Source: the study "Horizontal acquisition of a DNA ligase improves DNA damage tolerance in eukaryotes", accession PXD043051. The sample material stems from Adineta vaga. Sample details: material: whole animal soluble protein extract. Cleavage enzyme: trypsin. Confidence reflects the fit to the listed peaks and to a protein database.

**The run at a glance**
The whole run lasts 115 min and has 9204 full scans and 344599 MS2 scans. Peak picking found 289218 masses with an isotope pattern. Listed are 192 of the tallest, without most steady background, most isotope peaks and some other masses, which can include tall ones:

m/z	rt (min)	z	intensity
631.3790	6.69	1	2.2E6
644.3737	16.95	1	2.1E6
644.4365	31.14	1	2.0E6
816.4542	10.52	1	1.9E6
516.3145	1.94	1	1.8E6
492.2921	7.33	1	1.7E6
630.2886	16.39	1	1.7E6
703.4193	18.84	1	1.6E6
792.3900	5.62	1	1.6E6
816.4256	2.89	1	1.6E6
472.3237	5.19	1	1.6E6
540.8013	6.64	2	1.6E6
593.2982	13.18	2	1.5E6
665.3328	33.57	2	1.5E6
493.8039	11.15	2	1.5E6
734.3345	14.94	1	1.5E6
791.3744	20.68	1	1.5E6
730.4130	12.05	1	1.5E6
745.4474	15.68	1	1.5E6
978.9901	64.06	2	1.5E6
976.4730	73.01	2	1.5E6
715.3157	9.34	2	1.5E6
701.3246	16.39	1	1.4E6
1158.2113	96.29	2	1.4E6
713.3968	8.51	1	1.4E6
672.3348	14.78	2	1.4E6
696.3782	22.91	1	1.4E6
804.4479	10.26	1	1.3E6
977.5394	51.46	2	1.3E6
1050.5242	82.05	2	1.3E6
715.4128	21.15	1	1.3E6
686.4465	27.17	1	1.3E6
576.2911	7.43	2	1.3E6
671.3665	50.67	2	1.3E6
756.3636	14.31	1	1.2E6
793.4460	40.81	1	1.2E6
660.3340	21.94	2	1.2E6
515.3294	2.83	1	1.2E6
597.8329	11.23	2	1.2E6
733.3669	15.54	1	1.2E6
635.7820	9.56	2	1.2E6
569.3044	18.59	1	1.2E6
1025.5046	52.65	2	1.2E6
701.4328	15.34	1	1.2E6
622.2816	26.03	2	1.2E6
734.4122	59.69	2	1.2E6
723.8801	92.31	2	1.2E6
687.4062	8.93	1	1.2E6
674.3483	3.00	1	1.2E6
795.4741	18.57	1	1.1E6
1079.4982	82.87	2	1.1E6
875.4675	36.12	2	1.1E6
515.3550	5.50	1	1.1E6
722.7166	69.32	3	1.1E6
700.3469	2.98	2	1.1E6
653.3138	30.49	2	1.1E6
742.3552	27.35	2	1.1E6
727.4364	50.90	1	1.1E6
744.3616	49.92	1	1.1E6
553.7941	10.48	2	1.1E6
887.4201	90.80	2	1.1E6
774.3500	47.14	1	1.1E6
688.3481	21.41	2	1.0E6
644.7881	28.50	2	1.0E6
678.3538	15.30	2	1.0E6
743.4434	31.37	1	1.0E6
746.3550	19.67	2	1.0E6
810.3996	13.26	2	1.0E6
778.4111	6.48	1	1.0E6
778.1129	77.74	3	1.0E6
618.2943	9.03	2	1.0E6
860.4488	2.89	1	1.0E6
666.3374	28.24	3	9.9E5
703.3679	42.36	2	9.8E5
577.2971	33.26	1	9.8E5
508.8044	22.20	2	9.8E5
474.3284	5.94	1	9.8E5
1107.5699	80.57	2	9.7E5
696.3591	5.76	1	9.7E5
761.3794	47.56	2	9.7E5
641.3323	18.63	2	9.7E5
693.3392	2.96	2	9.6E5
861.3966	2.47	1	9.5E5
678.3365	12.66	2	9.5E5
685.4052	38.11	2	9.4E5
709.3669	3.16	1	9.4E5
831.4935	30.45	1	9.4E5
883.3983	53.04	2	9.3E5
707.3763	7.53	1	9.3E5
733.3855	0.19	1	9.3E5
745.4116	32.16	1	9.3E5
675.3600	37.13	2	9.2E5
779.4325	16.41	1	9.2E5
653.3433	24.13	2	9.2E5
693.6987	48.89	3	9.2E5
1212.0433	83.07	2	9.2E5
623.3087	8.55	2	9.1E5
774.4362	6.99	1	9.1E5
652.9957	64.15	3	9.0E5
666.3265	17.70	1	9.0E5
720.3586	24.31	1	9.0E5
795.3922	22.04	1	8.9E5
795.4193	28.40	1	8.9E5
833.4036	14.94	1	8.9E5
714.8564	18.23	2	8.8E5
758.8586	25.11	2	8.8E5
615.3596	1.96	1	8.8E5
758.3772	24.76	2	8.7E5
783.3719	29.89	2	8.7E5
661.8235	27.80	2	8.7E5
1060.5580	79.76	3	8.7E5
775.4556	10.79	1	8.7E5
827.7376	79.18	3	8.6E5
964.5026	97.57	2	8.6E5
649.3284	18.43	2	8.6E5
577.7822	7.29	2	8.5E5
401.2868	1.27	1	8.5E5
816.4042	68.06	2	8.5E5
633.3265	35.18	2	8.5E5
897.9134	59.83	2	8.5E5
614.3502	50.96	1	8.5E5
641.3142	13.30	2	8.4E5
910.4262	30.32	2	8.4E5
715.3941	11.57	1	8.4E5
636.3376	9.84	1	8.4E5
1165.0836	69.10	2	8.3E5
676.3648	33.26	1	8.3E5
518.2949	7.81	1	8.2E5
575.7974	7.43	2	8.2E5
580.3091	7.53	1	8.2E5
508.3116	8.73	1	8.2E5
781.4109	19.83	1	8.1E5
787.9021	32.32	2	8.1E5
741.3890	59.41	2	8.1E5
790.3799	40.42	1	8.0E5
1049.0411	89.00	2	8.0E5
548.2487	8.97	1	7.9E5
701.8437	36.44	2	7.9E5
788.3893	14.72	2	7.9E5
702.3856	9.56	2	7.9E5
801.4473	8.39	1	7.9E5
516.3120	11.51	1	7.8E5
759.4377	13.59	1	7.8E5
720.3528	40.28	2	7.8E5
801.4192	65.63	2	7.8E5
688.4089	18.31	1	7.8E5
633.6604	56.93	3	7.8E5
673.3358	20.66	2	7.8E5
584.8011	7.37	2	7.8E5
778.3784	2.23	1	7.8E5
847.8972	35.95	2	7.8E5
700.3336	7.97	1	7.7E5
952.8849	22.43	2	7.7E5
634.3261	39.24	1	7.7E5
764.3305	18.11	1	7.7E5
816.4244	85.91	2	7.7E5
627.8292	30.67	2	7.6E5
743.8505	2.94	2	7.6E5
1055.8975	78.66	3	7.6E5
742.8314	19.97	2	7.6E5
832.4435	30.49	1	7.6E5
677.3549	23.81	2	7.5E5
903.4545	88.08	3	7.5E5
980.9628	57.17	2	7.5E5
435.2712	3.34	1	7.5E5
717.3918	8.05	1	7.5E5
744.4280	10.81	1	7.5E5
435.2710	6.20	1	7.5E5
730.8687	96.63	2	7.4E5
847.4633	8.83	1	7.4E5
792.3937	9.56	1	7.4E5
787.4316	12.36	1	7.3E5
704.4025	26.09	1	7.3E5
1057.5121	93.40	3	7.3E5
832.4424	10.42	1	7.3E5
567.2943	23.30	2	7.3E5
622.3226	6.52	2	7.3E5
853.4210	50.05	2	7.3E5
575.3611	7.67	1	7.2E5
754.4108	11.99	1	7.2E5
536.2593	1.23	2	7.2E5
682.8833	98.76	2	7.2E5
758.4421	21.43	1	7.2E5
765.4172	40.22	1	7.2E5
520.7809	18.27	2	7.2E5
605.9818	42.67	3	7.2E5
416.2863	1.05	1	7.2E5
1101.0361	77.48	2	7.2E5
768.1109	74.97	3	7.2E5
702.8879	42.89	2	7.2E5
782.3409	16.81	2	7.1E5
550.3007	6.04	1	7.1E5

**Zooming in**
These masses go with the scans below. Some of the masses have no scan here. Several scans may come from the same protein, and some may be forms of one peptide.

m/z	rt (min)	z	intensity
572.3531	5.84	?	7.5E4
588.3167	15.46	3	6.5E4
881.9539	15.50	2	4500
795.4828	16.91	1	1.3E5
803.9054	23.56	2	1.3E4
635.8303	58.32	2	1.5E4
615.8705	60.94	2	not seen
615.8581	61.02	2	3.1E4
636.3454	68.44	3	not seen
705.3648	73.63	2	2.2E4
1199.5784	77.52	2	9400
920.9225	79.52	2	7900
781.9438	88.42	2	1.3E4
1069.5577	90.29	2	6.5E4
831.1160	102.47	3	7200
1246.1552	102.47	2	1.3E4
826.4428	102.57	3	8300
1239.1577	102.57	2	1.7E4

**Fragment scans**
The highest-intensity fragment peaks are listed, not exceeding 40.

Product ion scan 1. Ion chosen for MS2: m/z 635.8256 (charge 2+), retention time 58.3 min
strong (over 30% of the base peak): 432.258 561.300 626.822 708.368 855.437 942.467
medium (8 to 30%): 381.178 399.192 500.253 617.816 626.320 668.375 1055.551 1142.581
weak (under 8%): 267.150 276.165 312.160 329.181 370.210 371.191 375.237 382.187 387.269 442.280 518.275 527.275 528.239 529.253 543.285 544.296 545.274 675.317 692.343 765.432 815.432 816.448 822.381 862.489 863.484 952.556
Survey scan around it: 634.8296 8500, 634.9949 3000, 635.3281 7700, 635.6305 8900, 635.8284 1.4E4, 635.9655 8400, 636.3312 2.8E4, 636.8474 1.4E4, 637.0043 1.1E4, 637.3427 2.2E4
Labelled peaks: 626.82 -> parent-H2O²⁺, 708.37 -> y6, 942.47 -> y8, 855.44 -> y7, 561.30 -> y5, 432.26 -> y4, 1055.55 -> y9, 399.19 -> b4-NH3, 1142.58 -> y10, 329.18 -> b3, 545.27 -> b5-H2O, 543.29 -> y5-H2O, 276.17 -> y2, 692.34 -> b6-H2O, 312.16 -> b3-NH3, 375.24 -> y3
Potential peptides:
- QSLSFFEGVTR (prob. 99%)

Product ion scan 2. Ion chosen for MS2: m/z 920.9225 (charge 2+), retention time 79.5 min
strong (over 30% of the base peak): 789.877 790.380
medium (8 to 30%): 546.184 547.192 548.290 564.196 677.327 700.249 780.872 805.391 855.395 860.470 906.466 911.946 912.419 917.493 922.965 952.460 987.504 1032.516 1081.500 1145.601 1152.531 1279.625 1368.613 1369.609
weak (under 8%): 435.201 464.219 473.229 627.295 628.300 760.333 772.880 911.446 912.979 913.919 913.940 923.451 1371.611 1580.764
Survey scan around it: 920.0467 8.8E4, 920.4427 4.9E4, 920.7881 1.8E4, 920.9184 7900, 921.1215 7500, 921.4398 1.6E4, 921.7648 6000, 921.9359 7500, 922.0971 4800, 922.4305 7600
Labelled peaks: 790.38 -> y13²⁺ 13C, 789.88 -> y13²⁺, 1152.53 -> y9, 805.39 -> y6, 952.46 -> y7, 677.33 -> y5, 780.87 -> y13-H2O²⁺, 1369.61 -> y11 13C, 1081.50 -> y8, 855.40 -> y14²⁺, 548.29 -> y4, 912.42 -> parent-NH3²⁺, 1368.61 -> y11, 627.30 -> internal-PISEAE, 435.20 -> y3, 473.23 -> b4, 760.33 -> b7
Potential peptides:
- MMPISEAEFQEIMER (prob. 99%)

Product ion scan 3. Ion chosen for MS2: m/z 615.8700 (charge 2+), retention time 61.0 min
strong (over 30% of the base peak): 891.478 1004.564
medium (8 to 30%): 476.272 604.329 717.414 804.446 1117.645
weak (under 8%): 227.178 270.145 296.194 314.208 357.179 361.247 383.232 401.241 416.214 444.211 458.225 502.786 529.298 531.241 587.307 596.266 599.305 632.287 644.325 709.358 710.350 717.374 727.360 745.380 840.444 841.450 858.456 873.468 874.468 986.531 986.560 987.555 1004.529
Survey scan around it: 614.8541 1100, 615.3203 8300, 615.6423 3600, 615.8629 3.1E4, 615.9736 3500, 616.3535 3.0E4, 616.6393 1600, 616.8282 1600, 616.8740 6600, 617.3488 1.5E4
Labelled peaks: 891.48 -> y8, 1004.56 -> y9, 804.45 -> y7, 604.33 -> y5, 717.41 -> y6, 1117.65 -> y10, 476.27 -> y4, 873.47 -> y8-H2O, 357.18 -> internal-LQD, 361.25 -> y3, 401.24 -> internal-LISS, 416.21 -> internal-SSLQ, 587.31 -> y5-NH3, 227.18 -> b2, 458.23 -> internal-LQDT, 444.21 -> internal-SLQD, 986.56 -> y9-H2O, 314.21 -> internal-LIS, 502.79 -> y9²⁺
Potential peptides:
- ILISSLQDTLK (prob. 99%)

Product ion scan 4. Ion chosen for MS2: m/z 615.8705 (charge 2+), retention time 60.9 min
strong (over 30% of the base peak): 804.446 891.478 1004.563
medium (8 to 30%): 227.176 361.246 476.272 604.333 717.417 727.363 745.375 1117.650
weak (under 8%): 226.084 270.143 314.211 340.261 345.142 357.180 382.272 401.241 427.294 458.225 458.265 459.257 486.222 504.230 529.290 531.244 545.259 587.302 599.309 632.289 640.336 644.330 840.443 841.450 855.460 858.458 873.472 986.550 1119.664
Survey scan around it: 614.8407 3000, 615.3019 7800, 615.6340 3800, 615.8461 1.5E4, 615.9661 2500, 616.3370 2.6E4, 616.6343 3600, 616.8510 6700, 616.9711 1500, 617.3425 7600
The same precursor as scan 3 and at about the same time. Shared peaks include that scan's y3, y4, y5, y6, y7, y8, y9 and y10.
Labelled peaks: 891.48 -> y8, 1004.56 -> y9, 804.45 -> y7, 604.33 -> y5, 717.42 -> y6, 1117.65 -> y10, 476.27 -> y4, 361.25 -> y3, 227.18 -> b2, 873.47 -> y8-H2O, 587.30 -> y5-NH3, 986.55 -> y9-H2O, 357.18 -> internal-LQD, 458.23 -> internal-LQDT, 314.21 -> internal-LIS, 340.26 -> b3, 427.29 -> b4, 345.14 -> internal-QDT, 401.24 -> internal-LISS, 458.27 -> y4-H2O
Potential peptides:
- ILISSLQDTLK (prob. 99%)

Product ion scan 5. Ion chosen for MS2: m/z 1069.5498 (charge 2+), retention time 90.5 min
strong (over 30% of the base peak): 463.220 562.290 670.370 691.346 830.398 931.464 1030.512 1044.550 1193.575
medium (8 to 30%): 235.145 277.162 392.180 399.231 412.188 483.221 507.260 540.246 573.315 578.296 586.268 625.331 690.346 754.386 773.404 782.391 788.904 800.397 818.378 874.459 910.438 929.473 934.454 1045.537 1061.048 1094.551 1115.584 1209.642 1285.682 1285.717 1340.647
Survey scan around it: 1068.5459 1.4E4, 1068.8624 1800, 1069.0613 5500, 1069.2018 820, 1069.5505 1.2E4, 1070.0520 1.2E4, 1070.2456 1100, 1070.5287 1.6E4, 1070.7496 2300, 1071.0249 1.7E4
Labelled peaks: 463.22 -> b4, 931.46 -> y7, 562.29 -> b5, 1044.55 -> y8, 392.18 -> b3, 1285.68 -> y11, 929.47 -> y16-H2O²⁺, 690.35 -> b6, 1061.05 -> parent-NH3²⁺, 818.38 -> y6, 910.44 -> b8, 1115.58 -> y9, 235.15 -> a2, 1094.55 -> b10, 788.90 -> y13²⁺
Potential peptides:
- YVEAVQYGLAILETHFER (prob. 99%)
Likely also present: IFYTAGFFYTVC(+57.02)PPAVMR (2+), giving 573.32 -> y5, 670.37 -> y6, 800.40 -> b7, 830.40 -> y7, 1030.51 -> y9, 1193.58 -> y10, 1340.65 -> y11

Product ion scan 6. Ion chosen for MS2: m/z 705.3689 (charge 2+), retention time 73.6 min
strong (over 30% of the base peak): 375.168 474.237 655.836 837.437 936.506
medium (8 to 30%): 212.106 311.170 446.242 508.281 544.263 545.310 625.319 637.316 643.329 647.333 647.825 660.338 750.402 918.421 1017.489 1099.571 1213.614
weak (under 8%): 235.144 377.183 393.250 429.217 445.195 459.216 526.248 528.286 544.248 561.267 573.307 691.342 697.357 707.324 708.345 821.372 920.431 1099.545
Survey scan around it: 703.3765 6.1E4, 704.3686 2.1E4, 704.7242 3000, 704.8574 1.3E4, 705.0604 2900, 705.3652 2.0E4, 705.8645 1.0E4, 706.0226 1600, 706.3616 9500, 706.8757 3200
Labelled peaks: 837.44 -> y7, 655.84 -> y11²⁺, 474.24 -> b4, 936.51 -> y8, 375.17 -> internal-PNY, 637.32 -> y5, 750.40 -> y6, 446.24 -> a4, 1213.61 -> y10, 1099.57 -> y9, 311.17 -> b3, 545.31 -> a5, 508.28 -> y4, 660.34 -> b6, 1017.49 -> b9, 561.27 -> internal-PNYVS, 393.25 -> y3, 445.20 -> internal-SIED, 377.18 -> internal-NYV, 573.31 -> b5, 1099.55 -> b10-NH3
Potential peptides:
- VPNYVSIEDVFK (prob. 99%)

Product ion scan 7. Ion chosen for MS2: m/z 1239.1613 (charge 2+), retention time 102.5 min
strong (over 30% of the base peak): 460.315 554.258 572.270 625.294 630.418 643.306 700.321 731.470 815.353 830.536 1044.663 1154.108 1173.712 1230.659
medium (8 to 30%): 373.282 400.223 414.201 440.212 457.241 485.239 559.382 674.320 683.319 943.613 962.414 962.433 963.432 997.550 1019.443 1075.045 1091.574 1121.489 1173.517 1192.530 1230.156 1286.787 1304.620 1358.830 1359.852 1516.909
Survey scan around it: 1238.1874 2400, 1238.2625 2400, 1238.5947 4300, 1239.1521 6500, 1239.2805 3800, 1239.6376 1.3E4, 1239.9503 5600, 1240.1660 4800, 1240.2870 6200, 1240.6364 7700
Labelled peaks: 815.35 -> b9, 731.47 -> y7, 625.29 -> b7-H2O, 1044.66 -> y10, 643.31 -> b7, 554.26 -> b6-H2O, 572.27 -> b6, 830.54 -> y8, 700.32 -> b8, 1230.66 -> parent-NH3²⁺, 1173.71 -> y11, 1154.11 -> y23²⁺, 460.32 -> y4, 630.42 -> y6, 1286.79 -> y12, 559.38 -> y5, 962.41 -> b10, 457.24 -> a5, 485.24 -> b5, 1019.44 -> b11, 943.61 -> y9, 1230.16 -> parent-H2O²⁺, 1304.62 -> b14, 1173.52 -> b13-H2O, 414.20 -> b4, 373.28 -> y3
Potential peptides:
- AVQDASAGDFGTAIETLVTAVSLIK (prob. 99%)

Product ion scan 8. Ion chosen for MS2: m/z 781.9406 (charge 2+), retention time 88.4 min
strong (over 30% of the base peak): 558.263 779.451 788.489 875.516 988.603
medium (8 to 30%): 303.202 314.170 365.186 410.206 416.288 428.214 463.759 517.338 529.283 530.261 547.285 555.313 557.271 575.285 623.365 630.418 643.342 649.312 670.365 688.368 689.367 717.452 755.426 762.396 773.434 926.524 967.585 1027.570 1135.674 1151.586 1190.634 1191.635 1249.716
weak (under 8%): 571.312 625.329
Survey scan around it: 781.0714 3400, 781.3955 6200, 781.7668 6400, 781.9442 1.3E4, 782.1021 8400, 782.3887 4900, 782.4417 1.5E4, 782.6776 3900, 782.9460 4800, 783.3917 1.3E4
Labelled peaks: 875.52 -> y9, 988.60 -> y10, 788.49 -> y8, 558.26 -> b5-NH3, 557.27 -> b5-H2O, 717.45 -> y7, 575.29 -> b5, 1135.67 -> y11, 303.20 -> y3, 416.29 -> y4, 547.29 -> a5, 517.34 -> y5, 314.17 -> b3, 773.43 -> parent-NH3²⁺, 1249.72 -> y12, 428.21 -> b4, 410.21 -> b4-H2O, 630.42 -> y6, 688.37 -> b6
Potential peptides:
- ELANFLSASLTIVGK (prob. 99%)

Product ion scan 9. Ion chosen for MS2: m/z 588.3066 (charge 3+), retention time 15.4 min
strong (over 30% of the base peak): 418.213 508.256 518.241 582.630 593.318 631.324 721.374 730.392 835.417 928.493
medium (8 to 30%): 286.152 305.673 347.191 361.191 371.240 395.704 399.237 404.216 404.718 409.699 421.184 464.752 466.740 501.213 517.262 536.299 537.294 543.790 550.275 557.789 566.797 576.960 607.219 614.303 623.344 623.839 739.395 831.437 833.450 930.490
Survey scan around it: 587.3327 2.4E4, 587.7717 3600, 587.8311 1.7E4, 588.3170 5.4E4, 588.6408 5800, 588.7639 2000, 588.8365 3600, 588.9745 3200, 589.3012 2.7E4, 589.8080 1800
Labelled peaks: 518.24 -> y4, 582.63 -> parent-NH3³⁺, 418.21 -> b7²⁺, 721.37 -> b6, 631.32 -> y5, 928.49 -> y8, 730.39 -> y6, 835.42 -> b7, 593.32 -> b5, 508.26 -> b9-H2O²⁺, 536.30 -> b4, 517.26 -> b9²⁺, 399.24 -> b3, 464.75 -> y8²⁺, 409.70 -> b7-NH3²⁺, 623.34 -> b11²⁺, 501.21 -> y4-NH3, 566.80 -> b10²⁺, 831.44 -> y7, 466.74 -> b8²⁺, 361.19 -> b6²⁺, 557.79 -> b10-H2O²⁺, 421.18 -> y3, 371.24 -> a3, 614.30 -> y11²⁺, 286.15 -> b2
Potential peptides:
- REIHGQNPTVLPC(+57.02)NK (prob. 99%)

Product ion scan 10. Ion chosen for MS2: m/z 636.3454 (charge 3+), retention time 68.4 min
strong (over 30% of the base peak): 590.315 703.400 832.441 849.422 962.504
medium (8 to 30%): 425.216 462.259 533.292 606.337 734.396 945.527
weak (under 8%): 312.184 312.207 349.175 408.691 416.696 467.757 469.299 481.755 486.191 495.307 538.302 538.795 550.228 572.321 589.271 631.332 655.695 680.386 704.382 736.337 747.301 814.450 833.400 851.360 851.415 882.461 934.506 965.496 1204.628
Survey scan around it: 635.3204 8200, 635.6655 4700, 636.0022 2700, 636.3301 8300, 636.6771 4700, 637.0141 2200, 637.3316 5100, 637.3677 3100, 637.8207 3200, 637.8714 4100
Labelled peaks: no assignments
Potential peptides: no peptide assigned

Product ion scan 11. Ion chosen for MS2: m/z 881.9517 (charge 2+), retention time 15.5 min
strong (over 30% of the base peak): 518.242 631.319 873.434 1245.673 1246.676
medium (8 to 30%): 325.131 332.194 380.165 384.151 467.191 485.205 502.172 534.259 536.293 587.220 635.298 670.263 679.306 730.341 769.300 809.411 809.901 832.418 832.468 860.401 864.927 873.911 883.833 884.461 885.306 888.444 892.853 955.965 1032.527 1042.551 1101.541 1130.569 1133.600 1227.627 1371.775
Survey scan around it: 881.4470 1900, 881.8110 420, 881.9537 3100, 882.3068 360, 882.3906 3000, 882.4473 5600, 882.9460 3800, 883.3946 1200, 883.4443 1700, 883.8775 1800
The same neutral mass as scan 9, at another charge and at about the same time. The peaks in common include that scan's b4, y4 and y5.
Labelled peaks: 518.24 -> y4, 631.32 -> y5, 1246.68 -> b11 13C, 873.43 -> parent-NH3²⁺, 1245.67 -> b11, 1227.63 -> y11, 536.29 -> b4, 1042.55 -> y9
Potential peptides:
- REIHGQNPTVLPC(+57.02)NK (prob. 90%)

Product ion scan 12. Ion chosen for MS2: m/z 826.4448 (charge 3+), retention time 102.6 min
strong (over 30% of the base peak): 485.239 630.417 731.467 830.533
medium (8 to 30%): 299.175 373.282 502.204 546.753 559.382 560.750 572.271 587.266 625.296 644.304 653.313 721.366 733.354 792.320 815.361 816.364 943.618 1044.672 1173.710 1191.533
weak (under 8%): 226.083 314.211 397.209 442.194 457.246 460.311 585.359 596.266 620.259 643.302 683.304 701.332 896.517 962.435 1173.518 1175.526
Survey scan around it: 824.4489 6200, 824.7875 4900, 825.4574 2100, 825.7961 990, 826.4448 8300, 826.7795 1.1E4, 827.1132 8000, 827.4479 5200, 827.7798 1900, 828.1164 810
Same neutral mass as scan 7, in a different charge state and at about the same time. Shared peaks include scan 7's y4, y5, y6, y7, y8, y9, y10 and y11.
Labelled peaks: 830.53 -> y8, 731.47 -> y7, 630.42 -> y6, 485.24 -> b5, 943.62 -> y9, 1044.67 -> y10, 559.38 -> y5, 572.27 -> b6, 815.36 -> b9, 1173.71 -> y11, 1191.53 -> b13, 299.18 -> b3, 625.30 -> b7-H2O, 373.28 -> y3, 643.30 -> b7, 1173.52 -> b13-H2O, 683.30 -> b8-NH3, 962.44 -> b10, 460.31 -> y4
Potential peptides:
- AVQDASAGDFGTAIETLVTAVSLIK (prob. 99%)

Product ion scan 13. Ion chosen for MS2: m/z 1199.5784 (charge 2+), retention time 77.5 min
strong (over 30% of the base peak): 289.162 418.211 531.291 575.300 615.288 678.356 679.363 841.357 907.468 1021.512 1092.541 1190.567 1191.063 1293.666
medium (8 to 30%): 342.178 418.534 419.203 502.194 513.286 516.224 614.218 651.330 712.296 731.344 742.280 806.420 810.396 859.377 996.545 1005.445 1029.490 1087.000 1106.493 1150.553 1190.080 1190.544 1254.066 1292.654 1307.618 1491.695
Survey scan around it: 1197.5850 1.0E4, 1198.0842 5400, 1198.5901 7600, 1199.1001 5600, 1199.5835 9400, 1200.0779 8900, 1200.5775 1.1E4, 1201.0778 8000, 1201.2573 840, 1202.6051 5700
Labelled peaks: 531.29 -> y4, 1191.06 -> parent-NH3²⁺, 1092.54 -> y9, 418.21 -> y3, 678.36 -> y5, 615.29 -> b5, 1021.51 -> y8, 907.47 -> y7, 1293.67 -> y11 13C, 841.36 -> b7-NH3, 1190.57 -> parent-H2O²⁺, 289.16 -> y2, 516.22 -> internal-QNC(+57.02)L, 1292.65 -> y11, 342.18 -> b3, 1106.49 -> b9, 1005.45 -> b8, 1491.70 -> b13, 712.30 -> b6-NH3, 513.29 -> y4-H2O, 806.42 -> y6
Potential peptides:
- VQNC(+57.02)LNEFTSLANTQFIENR (prob. 99%)

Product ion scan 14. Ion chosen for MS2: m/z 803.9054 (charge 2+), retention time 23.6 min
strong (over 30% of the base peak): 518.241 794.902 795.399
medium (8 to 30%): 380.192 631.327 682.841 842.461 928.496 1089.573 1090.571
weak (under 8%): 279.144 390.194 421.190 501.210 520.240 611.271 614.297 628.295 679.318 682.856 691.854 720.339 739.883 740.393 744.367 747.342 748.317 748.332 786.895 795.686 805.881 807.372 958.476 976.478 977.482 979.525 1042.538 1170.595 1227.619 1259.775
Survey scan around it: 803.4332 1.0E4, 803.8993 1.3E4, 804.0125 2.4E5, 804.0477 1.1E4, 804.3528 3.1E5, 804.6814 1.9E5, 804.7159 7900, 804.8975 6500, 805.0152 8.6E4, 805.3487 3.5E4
Against scan 11, the neutral mass is about 156.09 Da lighter. Recurring here: scan 11's y4, y5, y9 and y11. Shifted by that mass: that scan's b4 to 380.19 (b3 here), b11 to 1089.57 (b10 here).
Labelled peaks: 795.40 -> parent-NH3²⁺, 794.90 -> parent-H2O²⁺, 518.24 -> y4, 682.84 -> y12²⁺, 631.33 -> y5, 380.19 -> b3, 1090.57 -> b10 13C, 928.50 -> y8, 1089.57 -> b10, 679.32 -> b6, 421.19 -> y3, 501.21 -> y4-NH3, 1042.54 -> y9, 958.48 -> b9-H2O, 976.48 -> b9, 614.30 -> y5-NH3, 1170.60 -> y10, 1227.62 -> y11
Potential peptides:
- EIHGQNPTVLPC(+57.02)NK (prob. 99%)

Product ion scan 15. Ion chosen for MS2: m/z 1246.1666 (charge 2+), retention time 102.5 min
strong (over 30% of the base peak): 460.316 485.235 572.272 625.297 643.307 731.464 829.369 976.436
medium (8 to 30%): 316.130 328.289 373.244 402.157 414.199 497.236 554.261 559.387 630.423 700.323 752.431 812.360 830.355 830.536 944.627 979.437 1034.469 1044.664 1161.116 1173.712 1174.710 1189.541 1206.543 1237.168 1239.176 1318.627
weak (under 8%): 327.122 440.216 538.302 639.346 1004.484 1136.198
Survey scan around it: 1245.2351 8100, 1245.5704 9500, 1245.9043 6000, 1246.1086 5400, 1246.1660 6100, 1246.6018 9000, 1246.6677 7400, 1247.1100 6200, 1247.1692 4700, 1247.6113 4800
Labelled peaks: 731.46 -> y7, 625.30 -> b7-H2O, 572.27 -> b6, 485.24 -> b5, 643.31 -> b7, 460.32 -> y4, 1237.17 -> parent-H2O²⁺, 1161.12 -> y23²⁺, 630.42 -> y6, 1174.71 -> y11 13C, 1173.71 -> y11, 414.20 -> b4, 700.32 -> b8, 830.54 -> y8, 559.39 -> y5, 1318.63 -> b14, 554.26 -> b6-H2O, 1044.66 -> y10
Potential peptides:
- AVQDASAGDFATAIETLVTAVSLIK (prob. 99%)

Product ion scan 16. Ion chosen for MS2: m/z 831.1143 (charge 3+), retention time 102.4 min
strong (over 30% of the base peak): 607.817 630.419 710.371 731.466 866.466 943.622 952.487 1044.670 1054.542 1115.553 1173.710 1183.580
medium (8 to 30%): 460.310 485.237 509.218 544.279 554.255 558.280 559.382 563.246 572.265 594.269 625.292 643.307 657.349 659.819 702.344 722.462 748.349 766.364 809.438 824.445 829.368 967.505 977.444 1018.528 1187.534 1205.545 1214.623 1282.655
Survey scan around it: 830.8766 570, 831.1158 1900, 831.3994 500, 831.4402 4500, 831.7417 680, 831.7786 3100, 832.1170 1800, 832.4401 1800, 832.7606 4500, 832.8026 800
The same neutral mass as scan 15, in a different charge state and at about the same time. Recurring here: that scan's b6, b7, y4, y5, y6, y7, y10 and y11.
Labelled peaks: 731.47 -> y7, 1044.67 -> y10, 630.42 -> y6, 943.62 -> y9, 1173.71 -> y11, 559.38 -> y5, 485.24 -> b5, 460.31 -> y4, 625.29 -> b7-H2O, 643.31 -> b7, 572.27 -> b6, 1205.55 -> b13, 554.26 -> b6-H2O, 1187.53 -> b13-H2O
Potential peptides:
- AVQDASAGDFATAIETLVTAVSLIK (prob. 90%)

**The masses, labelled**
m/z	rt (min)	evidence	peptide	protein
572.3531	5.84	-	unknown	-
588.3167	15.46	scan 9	REIHGQNPTVLPC(+57.02)NK	Cleavage and polyadenylation specificity factor subunit 6 (A0A814EAC5)
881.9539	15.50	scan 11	REIHGQNPTVLPC(+57.02)NK	Cleavage and polyadenylation specificity factor subunit 6 (A0A814EAC5)
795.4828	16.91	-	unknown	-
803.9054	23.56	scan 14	EIHGQNPTVLPC(+57.02)NK	Cleavage and polyadenylation specificity factor subunit 6 (A0A814EAC5)
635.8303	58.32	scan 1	QSLSFFEGVTR	Cleavage and polyadenylation specificity factor subunit 6 (A0A814EAC5)
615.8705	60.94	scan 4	ILISSLQDTLK	Cleavage and polyadenylation specificity factor subunit 6 (A0A814EAC5)
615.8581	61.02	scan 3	ILISSLQDTLK	Cleavage and polyadenylation specificity factor subunit 6 (A0A814EAC5)
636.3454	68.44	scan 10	unknown	-
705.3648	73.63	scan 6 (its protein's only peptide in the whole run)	VPNYVSIEDVFK	Uncharacterized protein (A0A813NSM1) (rests on one peptide)
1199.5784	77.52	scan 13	VQNC(+57.02)LNEFTSLANTQFIENR	Uncharacterized protein (A0A814V8L0)
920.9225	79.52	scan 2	MMPISEAEFQEIMER	Cleavage and polyadenylation specificity factor subunit 6 (A0A814EAC5)
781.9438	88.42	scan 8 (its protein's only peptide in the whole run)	ELANFLSASLTIVGK	EF-hand domain-containing protein (A0A813WF90) (rests on one peptide)
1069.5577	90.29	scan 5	YVEAVQYGLAILETHFER	Uncharacterized protein (A0A814V8L0)
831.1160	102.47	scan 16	AVQDASAGDFATAIETLVTAVSLIK	Cleavage and polyadenylation specificity factor subunit 6 (A0A814EAC5)
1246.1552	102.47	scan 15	AVQDASAGDFATAIETLVTAVSLIK	Cleavage and polyadenylation specificity factor subunit 6 (A0A814EAC5)
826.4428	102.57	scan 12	AVQDASAGDFGTAIETLVTAVSLIK	a variant or close relative of Cleavage and polyadenylation specificity factor subunit 6 (A0A814EAC5)
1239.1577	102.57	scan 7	AVQDASAGDFGTAIETLVTAVSLIK	a variant or close relative of Cleavage and polyadenylation specificity factor subunit 6 (A0A814EAC5)

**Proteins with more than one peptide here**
- Scans 1, 2, 3, 4, 7, 9, 11, 12, 14, 15 and 16: 7 peptides of Cleavage and polyadenylation specificity factor subunit 6 (EDS130_LOCUS13060, A0A814EAC5, Adineta ricciae) or of its close relatives.
- Scans 5 and 13: 2 peptides of Uncharacterized protein (JYZ213_LOCUS25949, A0A814V8L0, Adineta steineri). These scans cover residues 206-225 and 263-280 of its 1429 residues.